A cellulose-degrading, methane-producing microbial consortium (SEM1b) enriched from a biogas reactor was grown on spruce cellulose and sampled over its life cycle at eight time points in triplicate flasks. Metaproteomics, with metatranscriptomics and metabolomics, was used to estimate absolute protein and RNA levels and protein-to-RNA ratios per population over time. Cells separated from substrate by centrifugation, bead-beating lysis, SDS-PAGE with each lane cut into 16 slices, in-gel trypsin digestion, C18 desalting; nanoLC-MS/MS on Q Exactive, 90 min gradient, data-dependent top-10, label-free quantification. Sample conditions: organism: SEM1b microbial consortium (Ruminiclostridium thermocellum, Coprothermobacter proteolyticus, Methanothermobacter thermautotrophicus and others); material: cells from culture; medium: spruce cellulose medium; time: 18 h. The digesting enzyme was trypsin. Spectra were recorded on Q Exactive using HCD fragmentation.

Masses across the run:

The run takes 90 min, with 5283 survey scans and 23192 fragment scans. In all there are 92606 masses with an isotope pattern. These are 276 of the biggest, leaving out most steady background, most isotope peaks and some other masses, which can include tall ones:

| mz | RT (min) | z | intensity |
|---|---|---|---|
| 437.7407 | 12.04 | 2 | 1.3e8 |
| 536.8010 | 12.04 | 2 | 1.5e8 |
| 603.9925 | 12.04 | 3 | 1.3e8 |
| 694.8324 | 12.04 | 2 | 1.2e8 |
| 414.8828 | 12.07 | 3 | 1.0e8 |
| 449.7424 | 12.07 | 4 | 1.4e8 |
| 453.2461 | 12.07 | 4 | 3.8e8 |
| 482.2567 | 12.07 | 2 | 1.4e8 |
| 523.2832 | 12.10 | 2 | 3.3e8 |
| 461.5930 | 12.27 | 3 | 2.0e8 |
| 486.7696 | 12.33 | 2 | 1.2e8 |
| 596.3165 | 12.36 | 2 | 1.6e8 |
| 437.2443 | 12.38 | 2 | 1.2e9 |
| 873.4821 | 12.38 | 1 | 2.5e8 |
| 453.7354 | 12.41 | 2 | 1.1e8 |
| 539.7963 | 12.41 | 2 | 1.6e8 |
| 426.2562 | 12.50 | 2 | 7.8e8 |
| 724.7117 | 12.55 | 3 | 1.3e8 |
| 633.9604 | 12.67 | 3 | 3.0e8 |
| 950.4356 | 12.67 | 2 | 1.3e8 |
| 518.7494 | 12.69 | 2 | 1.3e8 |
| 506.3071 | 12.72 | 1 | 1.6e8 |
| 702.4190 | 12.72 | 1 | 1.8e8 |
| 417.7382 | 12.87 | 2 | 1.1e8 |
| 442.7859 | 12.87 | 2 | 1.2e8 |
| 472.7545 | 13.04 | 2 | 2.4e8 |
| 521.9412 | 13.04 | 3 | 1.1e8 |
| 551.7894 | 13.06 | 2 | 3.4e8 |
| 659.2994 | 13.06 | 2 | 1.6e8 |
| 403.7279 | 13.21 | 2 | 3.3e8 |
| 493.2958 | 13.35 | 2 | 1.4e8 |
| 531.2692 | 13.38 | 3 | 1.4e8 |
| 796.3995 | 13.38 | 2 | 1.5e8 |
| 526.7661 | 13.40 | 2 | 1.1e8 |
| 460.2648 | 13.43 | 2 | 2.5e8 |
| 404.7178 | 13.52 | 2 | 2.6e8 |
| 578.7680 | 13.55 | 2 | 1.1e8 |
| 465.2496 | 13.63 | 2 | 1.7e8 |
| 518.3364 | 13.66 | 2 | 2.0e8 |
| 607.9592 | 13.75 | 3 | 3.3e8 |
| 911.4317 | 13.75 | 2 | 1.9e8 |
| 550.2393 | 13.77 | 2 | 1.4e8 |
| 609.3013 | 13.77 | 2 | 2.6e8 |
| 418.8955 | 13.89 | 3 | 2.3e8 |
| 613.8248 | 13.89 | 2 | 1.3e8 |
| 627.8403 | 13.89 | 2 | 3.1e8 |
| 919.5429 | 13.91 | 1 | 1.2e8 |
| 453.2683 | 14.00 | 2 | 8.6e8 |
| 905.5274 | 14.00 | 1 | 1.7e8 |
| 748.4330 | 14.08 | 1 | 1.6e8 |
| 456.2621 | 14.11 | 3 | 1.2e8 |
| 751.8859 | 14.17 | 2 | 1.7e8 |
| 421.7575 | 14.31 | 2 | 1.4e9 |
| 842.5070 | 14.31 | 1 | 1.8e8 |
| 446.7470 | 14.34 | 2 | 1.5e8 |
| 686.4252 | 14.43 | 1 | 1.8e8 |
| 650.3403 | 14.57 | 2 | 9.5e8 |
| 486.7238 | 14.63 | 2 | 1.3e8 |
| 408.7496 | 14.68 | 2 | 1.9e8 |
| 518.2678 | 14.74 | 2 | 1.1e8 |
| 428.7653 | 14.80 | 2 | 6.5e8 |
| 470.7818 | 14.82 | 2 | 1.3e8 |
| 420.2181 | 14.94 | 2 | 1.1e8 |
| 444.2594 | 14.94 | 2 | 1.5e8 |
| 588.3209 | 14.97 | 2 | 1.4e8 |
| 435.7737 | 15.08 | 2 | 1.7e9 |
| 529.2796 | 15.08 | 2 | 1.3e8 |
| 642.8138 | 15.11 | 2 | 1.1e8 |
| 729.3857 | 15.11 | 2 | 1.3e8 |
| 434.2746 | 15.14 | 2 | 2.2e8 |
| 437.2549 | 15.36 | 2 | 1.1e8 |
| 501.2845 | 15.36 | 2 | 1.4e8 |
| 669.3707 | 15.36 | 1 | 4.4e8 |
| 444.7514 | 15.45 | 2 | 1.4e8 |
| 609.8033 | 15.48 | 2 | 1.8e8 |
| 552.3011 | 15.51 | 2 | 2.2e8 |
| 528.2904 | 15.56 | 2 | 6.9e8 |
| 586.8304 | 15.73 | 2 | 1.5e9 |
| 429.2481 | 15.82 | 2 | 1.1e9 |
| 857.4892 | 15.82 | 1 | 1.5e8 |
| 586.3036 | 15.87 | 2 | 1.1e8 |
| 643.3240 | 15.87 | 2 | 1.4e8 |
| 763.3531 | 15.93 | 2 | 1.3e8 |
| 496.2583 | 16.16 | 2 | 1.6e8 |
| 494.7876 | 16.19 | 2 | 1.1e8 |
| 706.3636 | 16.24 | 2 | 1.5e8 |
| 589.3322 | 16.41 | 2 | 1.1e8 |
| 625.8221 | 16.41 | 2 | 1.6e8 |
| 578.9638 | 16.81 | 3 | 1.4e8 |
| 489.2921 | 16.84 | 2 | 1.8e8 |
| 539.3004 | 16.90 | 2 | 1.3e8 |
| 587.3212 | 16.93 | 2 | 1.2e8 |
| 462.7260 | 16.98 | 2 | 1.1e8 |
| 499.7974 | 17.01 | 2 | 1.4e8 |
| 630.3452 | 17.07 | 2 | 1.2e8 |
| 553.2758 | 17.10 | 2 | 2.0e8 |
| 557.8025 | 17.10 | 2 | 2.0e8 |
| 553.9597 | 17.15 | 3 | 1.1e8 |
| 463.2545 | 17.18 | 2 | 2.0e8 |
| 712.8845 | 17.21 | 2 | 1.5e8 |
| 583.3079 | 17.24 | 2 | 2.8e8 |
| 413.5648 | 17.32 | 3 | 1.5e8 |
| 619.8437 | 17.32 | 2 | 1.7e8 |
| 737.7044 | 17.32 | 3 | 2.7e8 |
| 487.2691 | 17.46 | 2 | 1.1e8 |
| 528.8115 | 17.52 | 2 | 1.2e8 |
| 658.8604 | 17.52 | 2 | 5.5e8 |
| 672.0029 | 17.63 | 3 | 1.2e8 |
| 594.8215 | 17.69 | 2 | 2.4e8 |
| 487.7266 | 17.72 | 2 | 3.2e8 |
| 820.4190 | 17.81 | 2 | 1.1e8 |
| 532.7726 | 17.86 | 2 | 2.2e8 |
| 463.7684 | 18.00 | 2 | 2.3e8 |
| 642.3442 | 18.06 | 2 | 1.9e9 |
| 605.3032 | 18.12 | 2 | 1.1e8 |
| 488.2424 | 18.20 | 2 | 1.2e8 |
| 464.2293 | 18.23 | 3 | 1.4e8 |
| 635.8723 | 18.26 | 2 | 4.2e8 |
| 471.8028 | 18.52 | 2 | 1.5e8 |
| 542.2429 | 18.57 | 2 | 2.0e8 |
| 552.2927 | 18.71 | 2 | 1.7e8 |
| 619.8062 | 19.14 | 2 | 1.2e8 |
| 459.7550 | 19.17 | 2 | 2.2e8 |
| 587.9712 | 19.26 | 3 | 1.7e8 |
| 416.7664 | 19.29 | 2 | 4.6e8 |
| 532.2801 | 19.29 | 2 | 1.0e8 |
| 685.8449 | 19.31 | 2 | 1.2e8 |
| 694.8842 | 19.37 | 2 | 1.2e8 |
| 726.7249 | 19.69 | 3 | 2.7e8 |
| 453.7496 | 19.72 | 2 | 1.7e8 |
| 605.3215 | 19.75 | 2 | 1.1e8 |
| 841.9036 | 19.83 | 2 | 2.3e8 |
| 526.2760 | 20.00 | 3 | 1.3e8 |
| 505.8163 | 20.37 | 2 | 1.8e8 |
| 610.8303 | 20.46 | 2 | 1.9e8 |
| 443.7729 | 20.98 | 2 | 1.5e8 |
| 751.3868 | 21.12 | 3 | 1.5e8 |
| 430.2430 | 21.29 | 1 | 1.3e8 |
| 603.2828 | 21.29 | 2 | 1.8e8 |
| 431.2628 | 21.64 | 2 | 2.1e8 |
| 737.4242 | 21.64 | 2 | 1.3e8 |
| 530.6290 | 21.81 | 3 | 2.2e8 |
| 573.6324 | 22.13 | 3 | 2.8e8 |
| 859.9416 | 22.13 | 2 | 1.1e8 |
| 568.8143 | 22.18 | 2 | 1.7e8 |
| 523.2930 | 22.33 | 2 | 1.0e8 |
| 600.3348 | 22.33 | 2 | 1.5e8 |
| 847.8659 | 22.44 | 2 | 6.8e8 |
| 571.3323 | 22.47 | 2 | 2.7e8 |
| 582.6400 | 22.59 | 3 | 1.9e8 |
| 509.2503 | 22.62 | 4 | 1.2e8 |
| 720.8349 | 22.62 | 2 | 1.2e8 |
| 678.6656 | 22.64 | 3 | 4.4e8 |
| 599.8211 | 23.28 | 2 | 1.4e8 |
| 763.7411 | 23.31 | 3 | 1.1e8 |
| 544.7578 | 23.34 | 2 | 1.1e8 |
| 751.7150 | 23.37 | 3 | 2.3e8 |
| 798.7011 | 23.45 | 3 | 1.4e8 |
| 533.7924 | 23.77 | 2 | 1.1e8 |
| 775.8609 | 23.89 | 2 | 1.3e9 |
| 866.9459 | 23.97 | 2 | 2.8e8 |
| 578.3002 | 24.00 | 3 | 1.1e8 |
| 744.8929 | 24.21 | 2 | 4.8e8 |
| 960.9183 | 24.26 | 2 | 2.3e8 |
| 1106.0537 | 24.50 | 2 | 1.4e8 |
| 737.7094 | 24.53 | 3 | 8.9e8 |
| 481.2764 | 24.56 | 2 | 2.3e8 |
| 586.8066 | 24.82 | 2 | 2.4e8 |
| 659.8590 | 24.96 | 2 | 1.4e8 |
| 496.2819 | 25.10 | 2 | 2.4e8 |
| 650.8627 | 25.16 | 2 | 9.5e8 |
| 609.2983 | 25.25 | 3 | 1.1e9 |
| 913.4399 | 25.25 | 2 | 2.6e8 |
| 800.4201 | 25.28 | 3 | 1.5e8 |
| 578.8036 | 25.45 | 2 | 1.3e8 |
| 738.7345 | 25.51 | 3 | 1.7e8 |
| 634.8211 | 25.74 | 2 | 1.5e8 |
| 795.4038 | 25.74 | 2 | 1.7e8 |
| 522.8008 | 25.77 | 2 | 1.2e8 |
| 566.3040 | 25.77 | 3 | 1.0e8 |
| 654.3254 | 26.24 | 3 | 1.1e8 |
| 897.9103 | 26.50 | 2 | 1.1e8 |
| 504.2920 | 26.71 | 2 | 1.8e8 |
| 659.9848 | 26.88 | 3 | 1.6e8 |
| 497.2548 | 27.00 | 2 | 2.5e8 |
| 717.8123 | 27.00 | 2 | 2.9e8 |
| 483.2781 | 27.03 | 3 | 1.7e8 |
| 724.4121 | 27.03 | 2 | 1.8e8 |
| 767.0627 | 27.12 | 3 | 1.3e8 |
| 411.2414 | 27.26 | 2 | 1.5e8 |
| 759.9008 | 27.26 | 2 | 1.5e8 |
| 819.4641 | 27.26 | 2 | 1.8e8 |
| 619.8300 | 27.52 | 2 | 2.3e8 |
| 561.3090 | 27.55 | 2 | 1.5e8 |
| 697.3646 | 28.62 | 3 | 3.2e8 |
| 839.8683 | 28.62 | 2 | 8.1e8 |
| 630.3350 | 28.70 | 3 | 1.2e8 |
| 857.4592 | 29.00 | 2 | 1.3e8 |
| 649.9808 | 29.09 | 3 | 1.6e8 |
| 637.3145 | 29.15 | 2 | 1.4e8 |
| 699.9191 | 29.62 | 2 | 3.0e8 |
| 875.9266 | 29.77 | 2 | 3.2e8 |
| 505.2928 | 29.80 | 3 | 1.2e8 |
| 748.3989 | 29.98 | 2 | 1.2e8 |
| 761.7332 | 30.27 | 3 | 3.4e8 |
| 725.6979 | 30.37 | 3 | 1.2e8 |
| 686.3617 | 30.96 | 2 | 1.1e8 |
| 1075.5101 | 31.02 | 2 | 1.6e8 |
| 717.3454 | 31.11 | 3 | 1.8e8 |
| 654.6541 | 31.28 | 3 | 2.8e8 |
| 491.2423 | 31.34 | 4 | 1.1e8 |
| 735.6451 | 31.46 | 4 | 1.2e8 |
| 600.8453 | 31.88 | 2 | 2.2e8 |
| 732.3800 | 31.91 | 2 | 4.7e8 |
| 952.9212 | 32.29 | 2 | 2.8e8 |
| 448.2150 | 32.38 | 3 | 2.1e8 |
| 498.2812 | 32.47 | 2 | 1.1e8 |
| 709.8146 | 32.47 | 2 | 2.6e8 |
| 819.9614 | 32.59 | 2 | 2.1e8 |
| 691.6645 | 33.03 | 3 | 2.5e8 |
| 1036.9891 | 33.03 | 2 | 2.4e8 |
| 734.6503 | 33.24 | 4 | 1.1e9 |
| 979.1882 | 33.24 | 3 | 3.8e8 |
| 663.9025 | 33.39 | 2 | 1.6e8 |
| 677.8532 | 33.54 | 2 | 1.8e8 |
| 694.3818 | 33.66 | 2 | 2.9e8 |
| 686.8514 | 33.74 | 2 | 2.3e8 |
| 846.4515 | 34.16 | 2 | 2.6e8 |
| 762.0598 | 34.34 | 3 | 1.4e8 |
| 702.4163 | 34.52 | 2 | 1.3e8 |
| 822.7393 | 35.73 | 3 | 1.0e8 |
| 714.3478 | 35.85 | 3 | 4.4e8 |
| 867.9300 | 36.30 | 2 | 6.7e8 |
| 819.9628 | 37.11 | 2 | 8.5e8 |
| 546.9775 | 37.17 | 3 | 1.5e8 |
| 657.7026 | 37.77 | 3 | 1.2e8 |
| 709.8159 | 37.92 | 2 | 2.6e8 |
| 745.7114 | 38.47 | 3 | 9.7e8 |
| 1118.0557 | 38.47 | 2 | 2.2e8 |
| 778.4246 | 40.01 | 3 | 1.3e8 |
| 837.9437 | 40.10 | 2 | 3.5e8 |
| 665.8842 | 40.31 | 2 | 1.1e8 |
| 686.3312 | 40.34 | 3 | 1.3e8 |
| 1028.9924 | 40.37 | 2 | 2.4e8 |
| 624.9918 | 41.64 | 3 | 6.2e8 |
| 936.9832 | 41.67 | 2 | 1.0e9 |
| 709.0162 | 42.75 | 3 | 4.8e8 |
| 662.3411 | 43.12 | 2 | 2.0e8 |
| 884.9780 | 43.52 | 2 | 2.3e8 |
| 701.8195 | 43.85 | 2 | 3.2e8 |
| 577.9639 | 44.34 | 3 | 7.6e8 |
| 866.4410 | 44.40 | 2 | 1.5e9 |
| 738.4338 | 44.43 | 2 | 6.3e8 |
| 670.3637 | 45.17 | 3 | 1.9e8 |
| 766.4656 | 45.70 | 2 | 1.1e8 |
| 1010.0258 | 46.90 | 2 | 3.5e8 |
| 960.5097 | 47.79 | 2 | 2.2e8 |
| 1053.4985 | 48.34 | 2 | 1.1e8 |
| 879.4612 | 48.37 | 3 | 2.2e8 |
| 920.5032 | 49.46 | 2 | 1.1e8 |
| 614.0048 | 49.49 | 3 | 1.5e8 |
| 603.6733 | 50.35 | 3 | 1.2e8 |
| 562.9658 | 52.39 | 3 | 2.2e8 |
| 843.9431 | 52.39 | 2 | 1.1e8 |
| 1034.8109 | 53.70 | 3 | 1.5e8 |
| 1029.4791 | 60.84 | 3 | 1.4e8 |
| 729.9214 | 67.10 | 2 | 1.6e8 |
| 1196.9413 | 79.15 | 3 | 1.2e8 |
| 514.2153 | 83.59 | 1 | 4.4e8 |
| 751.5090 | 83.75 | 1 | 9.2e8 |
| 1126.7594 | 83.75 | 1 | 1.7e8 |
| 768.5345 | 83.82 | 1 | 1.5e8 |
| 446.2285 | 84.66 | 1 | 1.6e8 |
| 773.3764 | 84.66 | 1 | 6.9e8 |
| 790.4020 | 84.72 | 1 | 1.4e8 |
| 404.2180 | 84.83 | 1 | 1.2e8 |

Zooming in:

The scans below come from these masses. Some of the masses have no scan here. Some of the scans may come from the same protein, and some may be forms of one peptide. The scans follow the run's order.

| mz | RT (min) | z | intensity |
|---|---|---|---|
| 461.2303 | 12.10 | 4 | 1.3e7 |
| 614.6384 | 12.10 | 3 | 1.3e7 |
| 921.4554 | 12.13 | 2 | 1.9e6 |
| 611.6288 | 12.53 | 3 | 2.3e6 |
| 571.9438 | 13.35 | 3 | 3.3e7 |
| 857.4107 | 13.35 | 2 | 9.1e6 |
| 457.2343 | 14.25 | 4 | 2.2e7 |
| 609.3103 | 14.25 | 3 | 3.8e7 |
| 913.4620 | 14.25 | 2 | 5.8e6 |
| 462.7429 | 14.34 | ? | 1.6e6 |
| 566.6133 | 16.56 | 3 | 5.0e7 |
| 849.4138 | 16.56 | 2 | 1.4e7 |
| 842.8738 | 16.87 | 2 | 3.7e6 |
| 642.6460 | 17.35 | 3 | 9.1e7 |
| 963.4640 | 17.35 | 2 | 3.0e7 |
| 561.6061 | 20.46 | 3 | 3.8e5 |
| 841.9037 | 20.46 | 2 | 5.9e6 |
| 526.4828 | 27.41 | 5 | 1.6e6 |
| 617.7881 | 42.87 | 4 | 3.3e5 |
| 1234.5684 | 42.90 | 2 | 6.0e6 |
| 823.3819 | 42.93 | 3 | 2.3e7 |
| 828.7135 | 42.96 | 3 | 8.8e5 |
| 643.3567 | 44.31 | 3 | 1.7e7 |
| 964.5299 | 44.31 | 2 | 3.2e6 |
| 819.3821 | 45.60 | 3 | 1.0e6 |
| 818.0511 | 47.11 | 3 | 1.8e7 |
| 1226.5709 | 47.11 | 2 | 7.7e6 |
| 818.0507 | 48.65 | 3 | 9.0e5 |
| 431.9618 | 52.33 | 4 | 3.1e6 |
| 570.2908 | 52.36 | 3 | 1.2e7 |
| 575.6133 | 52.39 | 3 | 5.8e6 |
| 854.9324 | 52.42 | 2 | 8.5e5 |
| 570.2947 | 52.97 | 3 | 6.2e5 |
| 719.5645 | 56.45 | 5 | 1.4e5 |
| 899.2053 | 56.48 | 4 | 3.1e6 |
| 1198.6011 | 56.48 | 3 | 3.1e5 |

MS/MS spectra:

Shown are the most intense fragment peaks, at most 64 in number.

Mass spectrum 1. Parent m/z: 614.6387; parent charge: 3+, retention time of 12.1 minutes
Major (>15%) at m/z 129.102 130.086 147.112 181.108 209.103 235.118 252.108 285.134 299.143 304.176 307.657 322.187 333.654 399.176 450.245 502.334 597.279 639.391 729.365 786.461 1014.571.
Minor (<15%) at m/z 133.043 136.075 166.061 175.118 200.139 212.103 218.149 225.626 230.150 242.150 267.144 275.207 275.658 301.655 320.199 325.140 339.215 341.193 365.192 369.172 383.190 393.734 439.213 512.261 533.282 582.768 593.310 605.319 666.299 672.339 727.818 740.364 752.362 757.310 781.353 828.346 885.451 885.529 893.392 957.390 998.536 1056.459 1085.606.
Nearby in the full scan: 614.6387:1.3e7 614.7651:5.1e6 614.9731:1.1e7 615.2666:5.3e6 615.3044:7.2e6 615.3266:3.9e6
Ion assignments:
y1 147.112
y2 275.207
y4 502.334
y5 639.391
y5++ 320.199
y6 786.461
y6++ 393.734
y7 885.529
y8 1014.571
y9 1085.606
b2 209.103
b3 322.187
b4 450.245
b4++ 225.626
b5 597.279
b5++ 299.143
b6 757.310
b7 828.346
b8 957.390
b9 1056.459
b12++ 727.818
y1-H2O 129.102
y1-NH3 130.086
y12-NH3++ 752.362
b3-H2O 304.176
b5-CH4SO 533.282
b8-CH4SO 893.392
a2 181.108
prec-CH4SO+++ 593.310
internal-LQ 242.150
internal-HN 252.108
internal-FH 285.134
internal-HNL 365.192
internal-FHN 399.176
internal-FHNL 512.261
C(cam) immonium 133.043
Candidate: HALQM(ox)C(cam)AEVFHNLKK, 0.90
Source protein: Enolase (eno, A3DBQ5, Acetivibrio thermocellus)

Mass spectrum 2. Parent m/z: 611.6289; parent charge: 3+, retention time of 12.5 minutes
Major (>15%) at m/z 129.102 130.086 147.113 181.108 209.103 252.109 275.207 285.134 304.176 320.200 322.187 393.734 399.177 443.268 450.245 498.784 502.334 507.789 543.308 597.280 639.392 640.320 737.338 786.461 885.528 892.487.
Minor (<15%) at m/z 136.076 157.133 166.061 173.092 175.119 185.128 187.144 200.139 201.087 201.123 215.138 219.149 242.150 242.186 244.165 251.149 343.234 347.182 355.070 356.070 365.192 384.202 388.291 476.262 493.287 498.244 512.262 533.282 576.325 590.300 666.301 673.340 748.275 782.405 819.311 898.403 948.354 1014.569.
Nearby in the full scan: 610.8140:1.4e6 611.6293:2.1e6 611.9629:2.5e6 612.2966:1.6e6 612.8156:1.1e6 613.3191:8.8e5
Compared with scan 1, this peptide measures about 9.03 Da lighter. Shared peaks include scan 1's y2, y4, y5, y5++, y6, y6++, y7 and y8. Moved by the same mass: scan 1's b6 to 748.275, b7 to 819.311, b8 to 948.354.
Ion assignments:
y1 147.113
y2 275.207
y3 388.291
y4 502.334
y5 639.392
y5++ 320.200
y6 786.461
y6++ 393.734
y7 885.528
y7++ 443.268
y8 1014.569
y8++ 507.789
y9++ 543.308
b2 209.103
b3 322.187
b4 450.245
b5 597.280
b6 748.275
b7 819.311
b8 948.354
y1-H2O 129.102
y1-NH3 130.086
y8-H2O++ 498.784
b3-H2O 304.176
b5-CH4SO 533.282
a2 181.108
prec-CH4SO+++ 590.300
internal-AL-CO 157.133
internal-AE-CO 173.092
internal-AL 185.128
internal-AE 201.087
internal-LQ 242.150
internal-LK 242.186
internal-HN 252.109
internal-FH 285.134
internal-HNL 365.192
internal-VFH 384.202
internal-FHN 399.177
internal-HNLK 493.287
internal-VFHN 498.244
internal-FHNL 512.262
Candidate: HALQM(ox)C(triox)AEVFHNLKK, 0.90
Source protein: Enolase (eno, A3DBQ5, Acetivibrio thermocellus)

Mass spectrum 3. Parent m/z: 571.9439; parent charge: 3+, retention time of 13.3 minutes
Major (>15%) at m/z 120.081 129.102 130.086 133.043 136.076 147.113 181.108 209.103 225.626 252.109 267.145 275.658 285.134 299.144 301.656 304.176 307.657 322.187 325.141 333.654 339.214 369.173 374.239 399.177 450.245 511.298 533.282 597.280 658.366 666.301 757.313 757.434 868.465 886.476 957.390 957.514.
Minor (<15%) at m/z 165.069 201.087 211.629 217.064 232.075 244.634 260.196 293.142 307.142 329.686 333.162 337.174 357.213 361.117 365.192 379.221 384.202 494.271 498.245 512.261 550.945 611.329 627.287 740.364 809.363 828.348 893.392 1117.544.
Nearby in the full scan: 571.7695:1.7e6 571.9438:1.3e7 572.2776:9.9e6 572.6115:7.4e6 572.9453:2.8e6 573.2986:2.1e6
Compared with scan 1, the neutral mass is about 128.08 Da lighter. Shared peaks include scan 1's b4, b4++, b5, b5++, b6, b7, b8 and y1. Shifted by that mass, divided by the ion's charge: that scan's y4 to 374.239 (y3 here), y5 to 511.298 (y4 here), y6 to 658.366 (y5 here), y6++ to 329.686 (y5++ here), y7 to 757.434 (y6 here).
Ion assignments:
y1 147.113
y2 260.196
y3 374.239
y4 511.298
y5 658.366
y5++ 329.686
y6 757.434
y6++ 379.221
y7 886.476
y8 957.514
y9 1117.544
b2 209.103
b3 322.187
b4 450.245
b4++ 225.626
b5 597.280
b5++ 299.144
b6 757.313
b7 828.348
b8 957.390
y1-H2O 129.102
y1-NH3 130.086
y3-NH3 357.213
y4-NH3 494.271
y7-H2O 868.465
b3-H2O 304.176
b5-CH4SO 533.282
b8-CH4SO 893.392
a2 181.108
internal-AE 201.087
internal-C(cam)A 232.075
internal-HN 252.109
internal-FH 285.134
internal-C(cam)AE 361.117
internal-HNL 365.192
internal-VFH 384.202
internal-FHN 399.177
internal-VFHN 498.245
internal-FHNL 512.261
F immonium 120.081
C(cam) immonium 133.043
Candidate: HALQM(ox)C(cam)AEVFHNLK, 0.99
Source protein: Enolase (eno, A3DBQ5, Acetivibrio thermocellus)

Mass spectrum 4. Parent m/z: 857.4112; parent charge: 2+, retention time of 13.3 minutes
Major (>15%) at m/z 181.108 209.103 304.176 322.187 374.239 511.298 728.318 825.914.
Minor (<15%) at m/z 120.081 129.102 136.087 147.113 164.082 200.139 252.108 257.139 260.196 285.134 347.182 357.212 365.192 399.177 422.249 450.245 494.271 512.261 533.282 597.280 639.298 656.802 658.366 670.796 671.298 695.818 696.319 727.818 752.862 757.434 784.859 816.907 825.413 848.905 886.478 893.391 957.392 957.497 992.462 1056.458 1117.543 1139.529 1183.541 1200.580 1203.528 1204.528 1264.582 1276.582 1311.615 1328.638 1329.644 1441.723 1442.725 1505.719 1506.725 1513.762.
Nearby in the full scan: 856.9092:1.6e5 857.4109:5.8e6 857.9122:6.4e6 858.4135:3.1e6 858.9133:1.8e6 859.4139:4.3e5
The same neutral mass as scan 3, at another charge and at about the same time. Recurring here: that scan's y1, y2, y3, y4, y5, y6, y7 and y9.
Ion assignments:
y1 147.113
y2 260.196
y3 374.239
y4 511.298
y5 658.366
y6 757.434
y7 886.478
y9 1117.543
y10 1264.582
y12 1505.719
b2 209.103
b3 322.187
b4 450.245
b5 597.280
b8 957.392
b9 1056.458
b10 1203.528
b11++ 670.796
b12++ 727.818
y1-H2O 129.102
y3-NH3 357.212
y4-NH3 494.271
y10-CH4SO 1200.580
y11-CH4SO 1328.638
y12-CH4SO 1441.723
b3-H2O 304.176
b5-CH4SO 533.282
b8-CH4SO 893.391
b9-CH4SO 992.462
b10-CH4SO 1139.529
b11-CH4SO 1276.582
a2 181.108
a4 422.249
prec-CH4SO++ 825.413
prec-NH3++ 848.905
internal-HN 252.108
internal-FH-CO 257.139
internal-FH 285.134
internal-HNL 365.192
internal-FHN 399.177
internal-FHNL 512.261
F immonium 120.081
b11++ 13C 671.298
b12++ 13C 728.318
b10 13C 1204.528
y11-CH4SO 13C 1329.644
y12-CH4SO 13C 1442.725
y12 13C 1506.725
Candidate: HALQM(ox)C(cam)AEVFHNLK, 0.99
Source protein: Enolase (eno, A3DBQ5, Acetivibrio thermocellus)

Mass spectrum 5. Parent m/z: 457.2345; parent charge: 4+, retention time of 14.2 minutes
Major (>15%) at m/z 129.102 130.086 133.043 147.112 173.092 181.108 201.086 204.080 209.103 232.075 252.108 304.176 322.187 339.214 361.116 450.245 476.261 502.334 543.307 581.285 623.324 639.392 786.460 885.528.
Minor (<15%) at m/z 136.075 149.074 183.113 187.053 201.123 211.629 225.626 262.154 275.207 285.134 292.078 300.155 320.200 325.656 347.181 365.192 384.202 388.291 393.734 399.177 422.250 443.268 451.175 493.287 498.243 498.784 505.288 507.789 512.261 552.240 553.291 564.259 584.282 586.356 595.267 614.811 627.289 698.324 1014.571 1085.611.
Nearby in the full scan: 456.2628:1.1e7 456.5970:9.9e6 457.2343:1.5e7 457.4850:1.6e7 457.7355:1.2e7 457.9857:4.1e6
Against scan 1, the neutral mass is about 15.99 Da lighter. The peaks in common include that scan's y4, y5, y5++, y6, y6++, y7, y8 and y9. Moved by the same mass: that scan's b5 to 581.285.
Ion assignments:
y1 147.112
y2 275.207
y3 388.291
y4 502.334
y5 639.392
y5++ 320.200
y6 786.460
y6++ 393.734
y7 885.528
y7++ 443.268
y8 1014.571
y8++ 507.789
y9 1085.611
y9++ 543.307
y10++ 623.324
b2 209.103
b3 322.187
b4 450.245
b4++ 225.626
b5 581.285
y1-H2O 129.102
y1-NH3 130.086
y8-H2O++ 498.784
y10-NH3++ 614.811
b3-H2O 304.176
b5-NH3 564.259
a2 181.108
a4 422.250
a5 553.291
internal-AE-CO 173.092
internal-AE 201.086
internal-C(cam)A-CO 204.080
internal-C(cam)A 232.075
internal-HN 252.108
internal-FH 285.134
internal-MC(cam) 292.078
internal-AEV 300.155
internal-C(cam)AE 361.116
internal-HNL 365.192
internal-VFH 384.202
internal-FHN 399.177
internal-HNLK 493.287
internal-VFHN 498.243
internal-FHNL 512.261
C(cam) immonium 133.043
Candidate: HALQMC(cam)AEVFHNLKK, 0.99
Source protein: Enolase (eno, A3DBQ5, Acetivibrio thermocellus)

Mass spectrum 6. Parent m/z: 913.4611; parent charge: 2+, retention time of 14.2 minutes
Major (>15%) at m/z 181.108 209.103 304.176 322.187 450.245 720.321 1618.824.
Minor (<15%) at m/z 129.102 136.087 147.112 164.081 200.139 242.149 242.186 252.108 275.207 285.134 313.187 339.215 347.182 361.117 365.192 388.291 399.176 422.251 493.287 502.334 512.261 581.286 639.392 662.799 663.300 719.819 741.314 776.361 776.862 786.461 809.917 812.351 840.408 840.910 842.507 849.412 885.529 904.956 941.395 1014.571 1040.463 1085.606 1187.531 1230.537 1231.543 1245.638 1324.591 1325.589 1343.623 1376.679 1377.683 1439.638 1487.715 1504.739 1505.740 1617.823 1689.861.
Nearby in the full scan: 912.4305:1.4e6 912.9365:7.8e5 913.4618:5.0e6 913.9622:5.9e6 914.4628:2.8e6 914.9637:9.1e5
The same neutral mass as scan 5, in a different charge state and at about the same time. The peaks in common include scan 5's y2, y3, y4, y5, y6, y7, y8 and y9.
Ion assignments:
y1 147.112
y2 275.207
y3 388.291
y4 502.334
y5 639.392
y6 786.461
y7 885.529
y8 1014.571
y9 1085.606
y10 1245.638
y11 1376.679
y12 1504.739
y13 1617.823
b2 209.103
b3 322.187
b4 450.245
b5 581.286
b6 741.314
b7 812.351
b8 941.395
b9 1040.463
b10 1187.531
b11 1324.591
b11++ 662.799
b12++ 719.819
b13++ 776.361
b14++ 840.408
y1-H2O 129.102
y12-NH3 1487.715
b3-H2O 304.176
a2 181.108
a4 422.251
prec-NH3++ 904.956
internal-LQ 242.149
internal-LK 242.186
internal-HN 252.108
internal-FH 285.134
internal-ALQ 313.187
internal-C(cam)AE 361.117
internal-HNL 365.192
internal-FHN 399.176
internal-HNLK 493.287
internal-FHNL 512.261
b11++ 13C 663.300
b12++ 13C 720.321
b13++ 13C 776.862
b14++ 13C 840.910
b11 13C 1325.589
y11 13C 1377.683
y12 13C 1505.740
y13 13C 1618.824
Candidate: HALQMC(cam)AEVFHNLKK, 0.99
Source protein: Enolase (eno, A3DBQ5, Acetivibrio thermocellus)

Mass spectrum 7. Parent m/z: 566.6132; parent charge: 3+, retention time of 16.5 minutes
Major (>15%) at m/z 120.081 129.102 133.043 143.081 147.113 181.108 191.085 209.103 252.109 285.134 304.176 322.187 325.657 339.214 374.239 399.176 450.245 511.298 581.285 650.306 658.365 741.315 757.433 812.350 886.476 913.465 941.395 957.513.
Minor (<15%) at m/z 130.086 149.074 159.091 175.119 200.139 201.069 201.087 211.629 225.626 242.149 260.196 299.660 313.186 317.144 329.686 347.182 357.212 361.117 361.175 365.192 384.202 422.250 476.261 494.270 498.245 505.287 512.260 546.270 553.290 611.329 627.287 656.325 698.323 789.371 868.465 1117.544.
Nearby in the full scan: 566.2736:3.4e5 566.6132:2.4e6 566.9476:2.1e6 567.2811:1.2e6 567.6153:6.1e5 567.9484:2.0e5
Against scan 4, the neutral mass is about 15.99 Da lighter. Shared peaks include that scan's y1, y2, y3, y4, y5, y6, y7 and y9. Shifted by that mass: scan 4's b5 to 581.285, b8 to 941.395.
Ion assignments:
y1 147.113
y2 260.196
y3 374.239
y4 511.298
y5 658.365
y5++ 329.686
y6 757.433
y7 886.476
y8 957.513
y9 1117.544
b2 209.103
b3 322.187
b4 450.245
b4++ 225.626
b5 581.285
b6 741.315
b7 812.350
b8 941.395
y1-H2O 129.102
y1-NH3 130.086
y3-NH3 357.212
y4-NH3 494.270
y7-H2O 868.465
b3-H2O 304.176
a2 181.108
a4 422.250
a5 553.290
internal-AE 201.087
internal-LQ 242.149
internal-HN 252.109
internal-FH 285.134
internal-ALQ 313.186
internal-C(cam)AE 361.117
internal-HNL 365.192
internal-VFH 384.202
internal-FHN 399.176
internal-VFHN 498.245
internal-FHNL 512.260
F immonium 120.081
C(cam) immonium 133.043
Candidate: HALQMC(cam)AEVFHNLK, 0.99
Source protein: Enolase (eno, A3DBQ5, Acetivibrio thermocellus)

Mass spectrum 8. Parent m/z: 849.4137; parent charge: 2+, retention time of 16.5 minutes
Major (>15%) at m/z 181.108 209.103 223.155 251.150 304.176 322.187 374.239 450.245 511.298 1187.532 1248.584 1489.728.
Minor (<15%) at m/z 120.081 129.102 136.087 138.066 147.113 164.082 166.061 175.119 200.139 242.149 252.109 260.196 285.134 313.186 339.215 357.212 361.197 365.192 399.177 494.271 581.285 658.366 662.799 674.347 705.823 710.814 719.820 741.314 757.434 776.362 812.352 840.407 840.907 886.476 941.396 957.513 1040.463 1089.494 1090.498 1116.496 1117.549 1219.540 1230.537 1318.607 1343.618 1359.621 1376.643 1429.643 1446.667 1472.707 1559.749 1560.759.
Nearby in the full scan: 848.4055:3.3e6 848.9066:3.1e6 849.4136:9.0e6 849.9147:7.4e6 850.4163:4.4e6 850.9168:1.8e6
Same neutral mass as scan 7, in a different charge state and at about the same time. The peaks in common include that scan's y2, y3, y4, y5, y6, y7, y8 and y9.
Ion assignments:
y1 147.113
y2 260.196
y3 374.239
y4 511.298
y5 658.366
y6 757.434
y7 886.476
y8 957.513
y9 1117.549
y10 1248.584
y11 1376.643
y12 1489.728
y13 1560.759
b2 209.103
b3 322.187
b4 450.245
b5 581.285
b6 741.314
b7 812.352
b8 941.396
b9 1040.463
b10 1187.532
b11++ 662.799
b12++ 719.820
b13++ 776.362
y1-H2O 129.102
y3-NH3 357.212
y4-NH3 494.271
y11-NH3 1359.621
y12-NH3 1472.707
b3-H2O 304.176
b12-H2O++ 710.814
a2 181.108
prec-H2O++ 840.407
prec-NH3++ 840.907
internal-LQ 242.149
internal-HN 252.109
internal-FH 285.134
internal-ALQ 313.186
internal-HNL 365.192
internal-FHN 399.177
F immonium 120.081
Candidate: HALQMC(cam)AEVFHNLK, 0.99
Source protein: Enolase (eno, A3DBQ5, Acetivibrio thermocellus)

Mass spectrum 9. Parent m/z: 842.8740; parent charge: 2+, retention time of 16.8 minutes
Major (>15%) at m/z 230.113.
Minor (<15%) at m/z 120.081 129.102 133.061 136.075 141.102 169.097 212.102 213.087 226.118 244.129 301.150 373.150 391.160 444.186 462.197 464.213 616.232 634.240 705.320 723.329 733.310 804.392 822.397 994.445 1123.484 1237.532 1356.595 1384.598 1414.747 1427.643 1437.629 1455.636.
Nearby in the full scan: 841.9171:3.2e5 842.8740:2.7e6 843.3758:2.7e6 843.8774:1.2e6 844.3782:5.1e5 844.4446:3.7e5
Ion assignments:
y1 133.061
y2 230.113
b2 244.129
b3 301.150
b4 464.213
b7 723.329
b8 822.397
b10 994.445
b11 1123.484
b13 1237.532
b14 1384.598
b15 1455.636
y2-H2O 212.102
y2-NH3 213.087
b2-H2O 226.118
b7-H2O 705.320
b8-H2O 804.392
b15-H2O 1437.629
a14 1356.595
a15 1427.643
internal-AP-CO 141.102
internal-AP 169.097
internal-EGGF 391.160
F immonium 120.081
Y immonium 136.075
Candidate: DKGYSTAVGDEGGFAPN, 0.99
Source protein: Enolase (eno, A3DBQ5, Acetivibrio thermocellus)

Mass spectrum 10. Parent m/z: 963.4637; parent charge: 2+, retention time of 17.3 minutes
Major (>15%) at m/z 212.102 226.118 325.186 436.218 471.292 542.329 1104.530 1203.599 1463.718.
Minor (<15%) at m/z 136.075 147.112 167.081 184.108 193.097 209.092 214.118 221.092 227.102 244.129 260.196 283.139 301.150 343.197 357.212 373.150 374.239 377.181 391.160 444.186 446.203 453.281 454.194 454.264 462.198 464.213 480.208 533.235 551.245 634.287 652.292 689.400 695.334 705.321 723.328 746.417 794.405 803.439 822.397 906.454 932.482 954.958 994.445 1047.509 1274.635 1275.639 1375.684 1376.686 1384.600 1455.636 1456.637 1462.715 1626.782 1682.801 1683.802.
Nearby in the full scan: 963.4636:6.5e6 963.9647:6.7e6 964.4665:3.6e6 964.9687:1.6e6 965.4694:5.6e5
Compared with scan 9, the neutral mass is about 241.18 Da heavier. Shared peaks include scan 9's b2, b3, b4, b7, b8, b10, b14 and b15. Shifted by that mass: scan 9's y1 to 374.239 (y3 here), y2 to 471.292 (y4 here).
Ion assignments:
y1 147.112
y2 260.196
y3 374.239
y4 471.292
y5 542.329
y6 689.400
y7 746.417
y8 803.439
y9 932.482
y10 1047.509
y11 1104.530
y12 1203.599
y13 1274.635
y14 1375.684
y15 1462.715
y17 1682.801
b2 244.129
b3 301.150
b4 464.213
b5 551.245
b6 652.292
b7 723.328
b8 822.397
b10 994.445
b14 1384.600
b15 1455.636
y3-NH3 357.212
y4-H2O 453.281
y4-NH3 454.264
b2-H2O 226.118
b2-NH3 227.102
b3-H2O 283.139
b4-H2O 446.203
b5-H2O 533.235
b6-H2O 634.287
b7-H2O 705.321
a4 436.218
a7 695.334
a8 794.405
prec-NH3++ 954.958
internal-PN-CO 184.108
internal-GY-CO 193.097
internal-PN 212.102
internal-GY 221.092
internal-PNL 325.186
internal-EGGF 391.160
Y immonium 136.075
y13 13C 1275.639
y14 13C 1376.686
b15 13C 1456.637
y15 13C 1463.718
y17 13C 1683.802
Candidate: DKGYSTAVGDEGGFAPNLK, 0.99
Source protein: Enolase (eno, A3DBQ5, Acetivibrio thermocellus)

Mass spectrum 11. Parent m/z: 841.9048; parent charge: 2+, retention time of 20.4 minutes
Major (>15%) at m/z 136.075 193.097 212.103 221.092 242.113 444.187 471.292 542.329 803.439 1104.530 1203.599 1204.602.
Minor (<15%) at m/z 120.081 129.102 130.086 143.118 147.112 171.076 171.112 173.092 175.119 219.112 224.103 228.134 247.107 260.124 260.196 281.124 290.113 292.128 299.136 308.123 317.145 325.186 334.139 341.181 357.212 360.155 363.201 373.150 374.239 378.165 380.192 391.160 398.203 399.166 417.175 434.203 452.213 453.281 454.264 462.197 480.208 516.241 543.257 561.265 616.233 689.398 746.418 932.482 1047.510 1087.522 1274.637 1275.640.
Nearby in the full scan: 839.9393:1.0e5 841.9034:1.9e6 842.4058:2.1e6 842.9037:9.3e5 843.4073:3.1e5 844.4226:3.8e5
Relative to scan 10, this peptide measures about 243.12 Da lighter. Shared peaks include that scan's y6, y7, y8, y9, y10, y11, y12 and y13. Moved by the same mass: that scan's b4 to 221.092 (b2 here), b5 to 308.123 (b3 here), b7 to 480.208 (b5 here).
Ion assignments:
y1 147.112
y2 260.196
y3 374.239
y4 471.292
y5 542.329
y6 689.398
y7 746.418
y8 803.439
y9 932.482
y10 1047.510
y11 1104.530
y12 1203.599
y13 1274.637
b2 221.092
b3 308.123
b5 480.208
y1-H2O 129.102
y1-NH3 130.086
y3-NH3 357.212
y4-H2O 453.281
y4-NH3 454.264
b3-H2O 290.113
b4-H2O 391.160
b5-H2O 462.197
b6-H2O 561.265
a2 193.097
a5 452.213
internal-AV-CO 143.118
internal-AV 171.112
internal-TA 173.092
internal-PN 212.103
internal-FA 219.112
internal-NL 228.134
internal-STA-H2O 242.113
internal-STA 260.124
internal-PNL 325.186
F immonium 120.081
Y immonium 136.075
y12 13C 1204.602
y13 13C 1275.640
Candidate: GYSTAVGDEGGFAPNLK, 0.99
Source protein: Enolase (eno, A3DBQ5, Acetivibrio thermocellus)

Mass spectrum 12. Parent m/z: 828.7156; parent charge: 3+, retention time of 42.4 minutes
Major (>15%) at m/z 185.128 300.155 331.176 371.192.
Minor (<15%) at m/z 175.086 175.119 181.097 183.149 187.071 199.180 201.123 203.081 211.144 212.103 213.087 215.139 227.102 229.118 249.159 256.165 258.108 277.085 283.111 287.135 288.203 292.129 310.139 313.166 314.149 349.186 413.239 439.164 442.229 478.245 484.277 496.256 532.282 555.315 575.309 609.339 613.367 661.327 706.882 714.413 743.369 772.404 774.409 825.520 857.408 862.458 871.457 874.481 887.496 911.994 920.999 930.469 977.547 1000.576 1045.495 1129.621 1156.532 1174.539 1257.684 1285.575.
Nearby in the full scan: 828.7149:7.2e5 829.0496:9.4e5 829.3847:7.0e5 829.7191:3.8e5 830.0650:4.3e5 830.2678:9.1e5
Ion assignments:
y2 349.186
y3 496.256
y4 609.339
y5 772.404
y7 930.469
y8 1045.495
y9 1174.539
b2 185.128
b4 413.239
b5 484.277
b6 555.315
y2-H2O 331.176
y3-H2O 478.245
y9-H2O 1156.532
y10-NH3 1285.575
internal-DAA 258.108
internal-AID 300.155
internal-AIDA 371.192
internal-M(ox)YQ 439.164
Candidate: LAIDAASTEM(ox)YQEDGTYLFW(ox)K, 0.75; anything else, 0.25
Source protein: Enolase (eno, A3DBQ5, Acetivibrio thermocellus), if the peptide is right

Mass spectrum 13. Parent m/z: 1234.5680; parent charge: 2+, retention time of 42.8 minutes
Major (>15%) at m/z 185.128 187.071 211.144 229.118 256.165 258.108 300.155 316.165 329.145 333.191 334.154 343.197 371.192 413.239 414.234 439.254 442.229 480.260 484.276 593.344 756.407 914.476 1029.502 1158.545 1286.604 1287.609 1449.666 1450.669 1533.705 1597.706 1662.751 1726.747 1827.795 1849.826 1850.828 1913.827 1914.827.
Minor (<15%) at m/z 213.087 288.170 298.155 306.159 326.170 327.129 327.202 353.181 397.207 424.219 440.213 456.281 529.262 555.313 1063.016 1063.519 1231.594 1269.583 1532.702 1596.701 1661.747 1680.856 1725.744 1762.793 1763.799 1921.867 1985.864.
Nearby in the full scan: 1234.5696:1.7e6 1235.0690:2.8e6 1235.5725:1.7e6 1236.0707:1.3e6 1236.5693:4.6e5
Ion assignments:
y2 333.191
y3 480.260
y4 593.344
y5 756.407
y7 914.476
y8 1029.502
y9 1158.545
y10 1286.604
y11 1449.666
y12 1596.701
y13 1725.744
y15 1913.827
b2 185.128
b4 413.239
b5 484.276
b6 555.313
y2-NH3 316.165
y10-NH3 1269.583
y12-CH4SO 1532.702
y13-CH4SO 1661.747
y14-CH4SO 1762.793
y15-CH4SO 1849.826
a5 456.281
internal-DAA 258.108
internal-AID 300.155
internal-AIDA 371.192
internal-YLF 424.219
y10 13C 1287.609
y11 13C 1450.669
y12-CH4SO 13C 1533.705
y12 13C 1597.706
y13-CH4SO 13C 1662.751
y13 13C 1726.747
y14-CH4SO 13C 1763.799
y15-CH4SO 13C 1850.828
y15 13C 1914.827
Candidate: LAIDAASTEM(ox)YQEDGTYLFWK, 0.98
Source protein: Enolase (eno, A3DBQ5, Acetivibrio thermocellus)

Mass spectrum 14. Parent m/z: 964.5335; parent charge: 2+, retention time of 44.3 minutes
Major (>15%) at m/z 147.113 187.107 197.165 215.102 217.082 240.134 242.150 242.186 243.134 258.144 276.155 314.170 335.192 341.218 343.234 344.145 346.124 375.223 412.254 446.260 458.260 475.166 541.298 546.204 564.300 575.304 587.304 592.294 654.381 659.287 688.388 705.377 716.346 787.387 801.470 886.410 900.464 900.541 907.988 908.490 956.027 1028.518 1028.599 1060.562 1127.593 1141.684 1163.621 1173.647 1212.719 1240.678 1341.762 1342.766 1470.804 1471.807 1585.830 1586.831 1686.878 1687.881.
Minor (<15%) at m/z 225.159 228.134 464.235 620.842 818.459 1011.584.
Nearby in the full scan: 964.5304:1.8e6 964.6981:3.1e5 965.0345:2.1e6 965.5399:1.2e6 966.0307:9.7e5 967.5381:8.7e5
Ion assignments:
y1 147.113
y2 276.155
y3 375.223
y4 446.260
y5 575.304
y6 688.388
y7 801.470
y8 900.541
y9 1028.599
y10 1141.684
y11 1212.719
y12 1341.762
y13 1470.804
y14 1585.830
y15 1686.878
y16++ 907.988
b2 242.186
b3 343.234
b4 458.260
b5 587.304
b6 716.346
b7 787.387
b8 900.464
b9 1028.518
b10 1127.593
b10++ 564.300
b11 1240.678
b11++ 620.842
y2-H2O 258.144
b2-NH3 225.159
prec-NH3++ 956.027
internal-TD 217.082
internal-QV 228.134
internal-IQ 242.150
internal-LE 243.134
internal-EAI 314.170
internal-IQV 341.218
internal-TDE 346.124
internal-AIQV 412.254
internal-TDEE 475.166
y16++ 13C 908.490
y12 13C 1342.766
y13 13C 1471.807
y14 13C 1586.831
y15 13C 1687.881
Candidate: LKTDEEAIQVILEAVEK, 0.99
Source protein: Enolase (eno, A3DBQ5, Acetivibrio thermocellus)

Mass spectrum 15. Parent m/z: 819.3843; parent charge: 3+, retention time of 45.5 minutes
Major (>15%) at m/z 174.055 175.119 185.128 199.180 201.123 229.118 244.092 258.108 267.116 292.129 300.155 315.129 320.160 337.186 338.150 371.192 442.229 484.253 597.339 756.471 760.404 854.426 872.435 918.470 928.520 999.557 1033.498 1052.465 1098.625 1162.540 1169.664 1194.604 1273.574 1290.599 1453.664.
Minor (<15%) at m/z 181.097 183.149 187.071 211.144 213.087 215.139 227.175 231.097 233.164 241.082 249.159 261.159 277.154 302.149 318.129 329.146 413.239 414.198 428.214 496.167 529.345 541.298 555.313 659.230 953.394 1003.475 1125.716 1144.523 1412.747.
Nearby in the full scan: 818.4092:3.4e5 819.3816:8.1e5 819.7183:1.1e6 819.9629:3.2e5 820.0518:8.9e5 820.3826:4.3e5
Against scan 13, this peptide measures about 11.99 Da lighter. Recurring here: that scan's b2, b4 and b6.
Ion assignments:
y2 337.186
y3 484.253
y4 597.339
y5 760.404
y7 918.470
y8 1033.498
y9 1162.540
y10 1290.599
y11 1453.664
b2 185.128
b4 413.239
b6 555.313
b9 872.435
b10 1003.475
y2-NH3 320.160
y9-H2O 1144.523
y10-NH3 1273.574
b9-H2O 854.426
internal-DAA 258.108
internal-AID 300.155
internal-STE 318.129
internal-AIDA 371.192
Candidate: LAIDAASTEMYQEDGTYLFW(kyn)K, 0.90
Source protein: Enolase (eno, A3DBQ5, Acetivibrio thermocellus)

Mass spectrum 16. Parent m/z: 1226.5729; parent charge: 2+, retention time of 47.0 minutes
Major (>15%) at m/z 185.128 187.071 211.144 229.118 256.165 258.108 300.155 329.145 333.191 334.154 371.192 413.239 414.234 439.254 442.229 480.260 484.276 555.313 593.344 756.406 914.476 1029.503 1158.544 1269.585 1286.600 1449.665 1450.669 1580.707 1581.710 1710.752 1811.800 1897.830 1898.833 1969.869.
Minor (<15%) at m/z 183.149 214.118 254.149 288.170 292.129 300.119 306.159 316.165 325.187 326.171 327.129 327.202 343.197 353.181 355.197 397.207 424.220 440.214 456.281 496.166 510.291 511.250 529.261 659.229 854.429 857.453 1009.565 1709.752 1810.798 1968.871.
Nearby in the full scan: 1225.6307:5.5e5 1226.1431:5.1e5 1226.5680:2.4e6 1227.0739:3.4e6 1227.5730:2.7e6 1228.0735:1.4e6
Compared with scan 15, this peptide measures about 4.00 Da lighter. Recurring here: that scan's b2, b4 and b6. Shifted by that mass: scan 15's y2 to 333.191, y3 to 480.260, y4 to 593.344, y5 to 756.406, y7 to 914.476.
Ion assignments:
y2 333.191
y3 480.260
y4 593.344
y5 756.406
y6 857.453
y7 914.476
y8 1029.503
y9 1158.544
y10 1286.600
y11 1449.665
y12 1580.707
y13 1709.752
y14 1810.798
y15 1897.830
y16 1968.871
b2 185.128
b4 413.239
b5 484.276
b6 555.313
y2-NH3 316.165
y10-NH3 1269.585
b9-H2O 854.429
a5 456.281
internal-DAA 258.108
internal-AID 300.155
internal-AIDA 371.192
internal-YLF 424.220
y11 13C 1450.669
y12 13C 1581.710
y13 13C 1710.752
y14 13C 1811.800
y15 13C 1898.833
y16 13C 1969.869
Candidate: LAIDAASTEMYQEDGTYLFWK, 0.98
Source protein: Enolase (eno, A3DBQ5, Acetivibrio thermocellus)

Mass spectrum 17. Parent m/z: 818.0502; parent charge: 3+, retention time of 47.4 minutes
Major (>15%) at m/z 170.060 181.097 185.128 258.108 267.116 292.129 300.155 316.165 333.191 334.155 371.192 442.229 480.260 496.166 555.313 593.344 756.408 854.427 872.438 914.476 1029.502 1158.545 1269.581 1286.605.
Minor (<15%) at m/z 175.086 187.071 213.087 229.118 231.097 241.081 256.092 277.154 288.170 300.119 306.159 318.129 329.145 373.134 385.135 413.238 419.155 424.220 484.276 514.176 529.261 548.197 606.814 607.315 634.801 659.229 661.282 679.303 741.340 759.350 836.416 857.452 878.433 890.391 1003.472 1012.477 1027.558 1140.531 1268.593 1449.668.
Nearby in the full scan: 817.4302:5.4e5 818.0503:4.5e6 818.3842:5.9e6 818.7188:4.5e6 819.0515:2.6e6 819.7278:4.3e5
The same neutral mass as scan 16, in a different charge state and at about the same time. The peaks in common include scan 16's y4, y5, y6, y7, y8, y9, y10 and y11.
Ion assignments:
y2 333.191
y3 480.260
y4 593.344
y5 756.408
y6 857.452
y7 914.476
y8 1029.502
y9 1158.545
y10 1286.605
y11 1449.668
b2 185.128
b4 413.238
b5 484.276
b6 555.313
b9 872.438
b10 1003.472
y2-NH3 316.165
y8-NH3 1012.477
y9-H2O 1140.531
y10-H2O 1268.593
y10-NH3 1269.581
y10-H2O++ 634.801
b9-H2O 854.427
internal-DA 187.071
internal-TE-H2O 213.087
internal-ID 229.118
internal-TE 231.097
internal-QE 258.108
internal-YL 277.154
internal-YQ 292.129
internal-STE-H2O 300.119
internal-AID 300.155
internal-FW-CO 306.159
internal-STE 318.129
internal-FW 334.155
internal-AIDA 371.192
internal-QED 373.134
internal-YLF 424.220
Candidate: LAIDAASTEMYQEDGTYLFWK, 0.98
Source protein: Enolase (eno, A3DBQ5, Acetivibrio thermocellus)

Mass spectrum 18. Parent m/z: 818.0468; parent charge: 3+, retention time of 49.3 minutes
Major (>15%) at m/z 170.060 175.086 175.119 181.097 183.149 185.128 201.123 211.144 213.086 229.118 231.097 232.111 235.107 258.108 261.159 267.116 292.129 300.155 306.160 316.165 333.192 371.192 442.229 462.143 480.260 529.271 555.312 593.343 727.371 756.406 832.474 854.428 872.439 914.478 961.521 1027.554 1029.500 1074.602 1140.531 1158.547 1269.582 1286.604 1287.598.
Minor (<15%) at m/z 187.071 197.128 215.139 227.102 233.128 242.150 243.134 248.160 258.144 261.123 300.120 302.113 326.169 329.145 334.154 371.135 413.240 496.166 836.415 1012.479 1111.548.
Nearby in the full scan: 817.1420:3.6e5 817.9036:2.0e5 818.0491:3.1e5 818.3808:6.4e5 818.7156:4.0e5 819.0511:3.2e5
The same precursor as scan 17, but 2 min later. The peaks in common include scan 17's y2, y3, y4, y5, y7, y8, y9 and y10.
Ion assignments:
y2 333.192
y3 480.260
y4 593.343
y5 756.406
y7 914.478
y8 1029.500
y9 1158.547
y10 1286.604
b2 185.128
b4 413.240
b6 555.312
b9 872.439
y2-NH3 316.165
y8-NH3 1012.479
y9-H2O 1140.531
y10-NH3 1269.582
b9-H2O 854.428
internal-DAA 258.108
internal-AID 300.155
internal-AIDA 371.192
y10 13C 1287.598
Candidate: LAIDAASTEMYQEDGTYLFWK, 0.98
Source protein: Enolase (eno, A3DBQ5, Acetivibrio thermocellus)

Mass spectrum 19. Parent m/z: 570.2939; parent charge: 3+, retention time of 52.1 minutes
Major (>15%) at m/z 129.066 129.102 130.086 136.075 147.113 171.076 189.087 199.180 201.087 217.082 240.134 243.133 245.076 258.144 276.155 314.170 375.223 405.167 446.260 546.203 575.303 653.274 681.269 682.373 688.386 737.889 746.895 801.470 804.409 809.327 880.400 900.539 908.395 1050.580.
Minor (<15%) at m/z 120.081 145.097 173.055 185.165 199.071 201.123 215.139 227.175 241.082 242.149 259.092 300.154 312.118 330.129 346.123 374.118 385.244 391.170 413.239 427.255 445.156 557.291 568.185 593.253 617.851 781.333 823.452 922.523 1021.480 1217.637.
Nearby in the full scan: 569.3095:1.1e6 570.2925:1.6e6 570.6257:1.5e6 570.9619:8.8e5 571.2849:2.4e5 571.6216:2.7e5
Ion assignments: none made
Candidate: no reliable match

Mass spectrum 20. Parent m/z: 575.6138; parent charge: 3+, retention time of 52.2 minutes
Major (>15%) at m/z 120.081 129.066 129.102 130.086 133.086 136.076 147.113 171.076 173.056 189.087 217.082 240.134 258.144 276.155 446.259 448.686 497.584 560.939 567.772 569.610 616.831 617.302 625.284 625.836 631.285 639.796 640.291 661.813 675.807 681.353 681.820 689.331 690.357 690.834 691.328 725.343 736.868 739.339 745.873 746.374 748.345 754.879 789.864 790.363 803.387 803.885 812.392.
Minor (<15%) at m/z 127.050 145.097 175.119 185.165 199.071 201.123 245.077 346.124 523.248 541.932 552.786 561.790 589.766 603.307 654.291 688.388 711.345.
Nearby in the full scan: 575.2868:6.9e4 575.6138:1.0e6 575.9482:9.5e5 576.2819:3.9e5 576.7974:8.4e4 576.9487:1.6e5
Compared with scan 14, the neutral mass is about 203.23 Da lighter. Recurring here: that scan's y1, y2, y4 and y6.
Ion assignments:
y1 147.113
y2 276.155
y4 446.259
y6 688.388
y12++ 690.357
y13++ 754.879
y14++ 812.392
y14+++ 541.932
b2 217.082
b3 346.124
y1-H2O 129.102
y1-NH3 130.086
y2-H2O 258.144
y12-H2O++ 681.353
y13-H2O++ 745.873
y14-H2O++ 803.387
y14-NH3++ 803.885
b2-H2O 199.071
a2 189.087
prec-H2O+++ 569.610
internal-DE 245.077
y13-H2O++ 13C 746.374
Candidate: TDEEAIQVILEAVEK + a calcium ion in place of two protons (+37.947 Da) (site open), 0.90
Source protein: Enolase (eno, A3DBQ5, Acetivibrio thermocellus)

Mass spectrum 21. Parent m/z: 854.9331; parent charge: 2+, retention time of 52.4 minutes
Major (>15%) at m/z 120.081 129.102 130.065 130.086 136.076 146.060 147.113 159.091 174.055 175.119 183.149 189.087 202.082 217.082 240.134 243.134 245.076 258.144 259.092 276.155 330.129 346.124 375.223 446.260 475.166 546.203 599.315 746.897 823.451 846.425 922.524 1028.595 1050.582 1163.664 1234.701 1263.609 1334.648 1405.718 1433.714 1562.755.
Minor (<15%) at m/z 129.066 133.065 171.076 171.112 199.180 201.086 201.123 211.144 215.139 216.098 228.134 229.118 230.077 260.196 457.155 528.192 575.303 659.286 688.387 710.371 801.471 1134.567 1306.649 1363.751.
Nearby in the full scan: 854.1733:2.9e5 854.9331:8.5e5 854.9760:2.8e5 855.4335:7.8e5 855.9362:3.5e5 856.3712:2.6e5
Ion assignments: none made
Candidate: unknown

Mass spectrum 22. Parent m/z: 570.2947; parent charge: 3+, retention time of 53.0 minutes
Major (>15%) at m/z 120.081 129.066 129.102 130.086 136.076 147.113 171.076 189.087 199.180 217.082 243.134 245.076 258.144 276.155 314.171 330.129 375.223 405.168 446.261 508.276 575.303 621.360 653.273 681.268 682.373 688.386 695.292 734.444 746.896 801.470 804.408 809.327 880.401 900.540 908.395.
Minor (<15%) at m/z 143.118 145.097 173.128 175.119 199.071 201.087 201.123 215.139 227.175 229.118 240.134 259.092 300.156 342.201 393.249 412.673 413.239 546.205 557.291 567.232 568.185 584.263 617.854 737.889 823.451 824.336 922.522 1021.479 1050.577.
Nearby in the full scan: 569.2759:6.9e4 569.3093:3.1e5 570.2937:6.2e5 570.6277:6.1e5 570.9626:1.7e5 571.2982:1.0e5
Compared with scan 20, this peptide measures about 15.96 Da lighter. Recurring here: that scan's b2, y1, y2, y4 and y6. Moved by the same mass, divided by the ion's charge: scan 20's y12++ to 682.373, y13++ to 746.896, y14++ to 804.408.
Ion assignments:
y1 147.113
y2 276.155
y3 375.223
y4 446.261
y5 575.303
y6 688.386
y7 801.470
y8 900.540
y12++ 682.373
y13++ 746.896
y14++ 804.408
b2 217.082
b5 568.185
b6 681.268
b7 809.327
b8 908.395
b9 1021.479
y1-H2O 129.102
y1-NH3 130.086
y2-H2O 258.144
y5-H2O 557.291
y13-H2O++ 737.889
b2-H2O 199.071
a2 189.087
a6 653.273
a8 880.401
internal-IL-CO 199.180
internal-EA 201.087
internal-VE-CO 201.123
internal-LE-CO 215.139
internal-IL 227.175
internal-VE 229.118
internal-LE 243.134
internal-DE 245.076
internal-EAV 300.156
internal-LEA 314.171
internal-LEAV 413.239
Candidate: TDEEAIQVILEAVEK and a sodium ion in place of a proton (+21.982 Da), position not fixed by the fragments, 0.90
Source protein: Enolase (eno, A3DBQ5, Acetivibrio thermocellus)

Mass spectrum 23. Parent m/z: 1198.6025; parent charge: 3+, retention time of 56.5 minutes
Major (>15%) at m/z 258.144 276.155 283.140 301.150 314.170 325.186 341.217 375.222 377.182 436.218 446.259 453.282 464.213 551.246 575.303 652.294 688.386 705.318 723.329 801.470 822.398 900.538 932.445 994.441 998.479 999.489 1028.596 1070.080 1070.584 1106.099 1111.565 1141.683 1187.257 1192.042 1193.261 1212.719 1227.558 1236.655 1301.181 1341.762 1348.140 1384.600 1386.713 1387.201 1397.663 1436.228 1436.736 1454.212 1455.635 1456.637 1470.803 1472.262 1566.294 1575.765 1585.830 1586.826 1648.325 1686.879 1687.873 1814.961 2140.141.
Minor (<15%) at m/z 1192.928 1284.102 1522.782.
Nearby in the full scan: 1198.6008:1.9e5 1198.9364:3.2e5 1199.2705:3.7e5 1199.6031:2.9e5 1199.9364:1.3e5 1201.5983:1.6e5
Compared with scan 14, this peptide measures about 1665.73 Da heavier. Shared peaks include that scan's y8, y9, y10, y11, y12, y13, y14 and y15.
Ion assignments:
y2 276.155
y3 375.222
y4 446.259
y5 575.303
y6 688.386
y7 801.470
y8 900.538
y9 1028.596
y10 1141.683
y11 1212.719
y12 1341.762
y13 1470.803
y14 1585.830
y15 1686.879
y16 1814.961
y19++ 1070.080
y27++ 1436.228
b3 301.150
b4 464.213
b5 551.246
b6 652.294
b7 723.329
b8 822.398
b10 994.441
b14 1384.600
b15 1455.635
y2-H2O 258.144
b3-H2O 283.140
b7-H2O 705.318
a4 436.218
prec-NH3+++ 1192.928
internal-EAI 314.170
internal-PNL 325.186
internal-IQV 341.217
internal-PNLK 453.282
y19++ 13C 1070.584
prec-NH3+++ 13C 1193.261
y27++ 13C 1436.736
b15 13C 1456.637
y14 13C 1586.826
y15 13C 1687.873
Candidate: DKGYSTAVGDEGGFAPNLKTDEEAIQVILEAVEK, 0.99
Source protein: Enolase (eno, A3DBQ5, Acetivibrio thermocellus)

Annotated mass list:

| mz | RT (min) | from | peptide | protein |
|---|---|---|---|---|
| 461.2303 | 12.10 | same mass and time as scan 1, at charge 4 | HALQM(ox)C(cam)AEVFHNLKK | eno |
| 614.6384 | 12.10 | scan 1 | HALQM(ox)C(cam)AEVFHNLKK | eno |
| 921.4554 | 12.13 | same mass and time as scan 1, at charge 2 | HALQM(ox)C(cam)AEVFHNLKK | eno |
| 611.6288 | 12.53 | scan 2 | HALQM(ox)C(triox)AEVFHNLKK | eno |
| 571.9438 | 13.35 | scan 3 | HALQM(ox)C(cam)AEVFHNLK | eno |
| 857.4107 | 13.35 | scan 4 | HALQM(ox)C(cam)AEVFHNLK | eno |
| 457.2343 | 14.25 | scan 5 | HALQMC(cam)AEVFHNLKK | eno |
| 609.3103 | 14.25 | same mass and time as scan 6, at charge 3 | HALQMC(cam)AEVFHNLKK | eno |
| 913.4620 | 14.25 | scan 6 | HALQMC(cam)AEVFHNLKK | eno |
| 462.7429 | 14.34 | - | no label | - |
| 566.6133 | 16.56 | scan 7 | HALQMC(cam)AEVFHNLK | eno |
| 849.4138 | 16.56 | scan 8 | HALQMC(cam)AEVFHNLK | eno |
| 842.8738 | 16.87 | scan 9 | DKGYSTAVGDEGGFAPN | eno |
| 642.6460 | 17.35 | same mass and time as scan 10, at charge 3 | DKGYSTAVGDEGGFAPNLK | eno |
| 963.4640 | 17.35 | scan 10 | DKGYSTAVGDEGGFAPNLK | eno |
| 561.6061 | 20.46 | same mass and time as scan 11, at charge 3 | GYSTAVGDEGGFAPNLK | eno |
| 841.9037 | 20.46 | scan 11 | GYSTAVGDEGGFAPNLK | eno |
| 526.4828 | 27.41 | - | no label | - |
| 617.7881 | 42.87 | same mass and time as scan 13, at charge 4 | LAIDAASTEM(ox)YQEDGTYLFWK | eno |
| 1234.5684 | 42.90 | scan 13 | LAIDAASTEM(ox)YQEDGTYLFWK | eno |
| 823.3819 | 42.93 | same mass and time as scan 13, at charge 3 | LAIDAASTEM(ox)YQEDGTYLFWK | eno |
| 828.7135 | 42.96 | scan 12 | LAIDAASTEM(ox)YQEDGTYLFW(ox)K (uncertain) | eno, if the peptide is right |
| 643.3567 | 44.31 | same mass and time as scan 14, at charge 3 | LKTDEEAIQVILEAVEK | eno |
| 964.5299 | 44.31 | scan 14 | LKTDEEAIQVILEAVEK | eno |
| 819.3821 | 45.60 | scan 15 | LAIDAASTEMYQEDGTYLFW(kyn)K | eno |
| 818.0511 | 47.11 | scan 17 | LAIDAASTEMYQEDGTYLFWK | eno |
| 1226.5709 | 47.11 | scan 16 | LAIDAASTEMYQEDGTYLFWK | eno |
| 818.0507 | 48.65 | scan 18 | LAIDAASTEMYQEDGTYLFWK | eno |
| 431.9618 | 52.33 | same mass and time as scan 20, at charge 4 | TDEEAIQVILEAVEK and a calcium ion in place of two protons (+37.947 Da), position not fixed by the fragments | eno |
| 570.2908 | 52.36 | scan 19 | no label | - |
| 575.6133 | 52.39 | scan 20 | TDEEAIQVILEAVEK with a calcium ion in place of two protons (+37.947 Da) (unlocalised) | eno |
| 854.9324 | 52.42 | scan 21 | no label | - |
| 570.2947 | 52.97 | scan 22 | TDEEAIQVILEAVEK plus a sodium ion in place of a proton (+21.982 Da), site not determined | eno |
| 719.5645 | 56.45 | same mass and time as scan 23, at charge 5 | DKGYSTAVGDEGGFAPNLKTDEEAIQVILEAVEK | eno |
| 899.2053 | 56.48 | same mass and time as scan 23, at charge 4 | DKGYSTAVGDEGGFAPNLKTDEEAIQVILEAVEK | eno |
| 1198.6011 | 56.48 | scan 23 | DKGYSTAVGDEGGFAPNLKTDEEAIQVILEAVEK | eno |

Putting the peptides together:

- Scans 1, 2, 3, 4, 5, 6, 7, 8, 9, 10, 11, 13, 14, 15, 16, 17, 18, 20, 22 and 23: 9 peptides of Enolase (eno, A3DBQ5, Acetivibrio thermocellus). These scans cover residues 180-194, 198-231 and 242-262 of its 433 residues. Scan 12 may belong here too.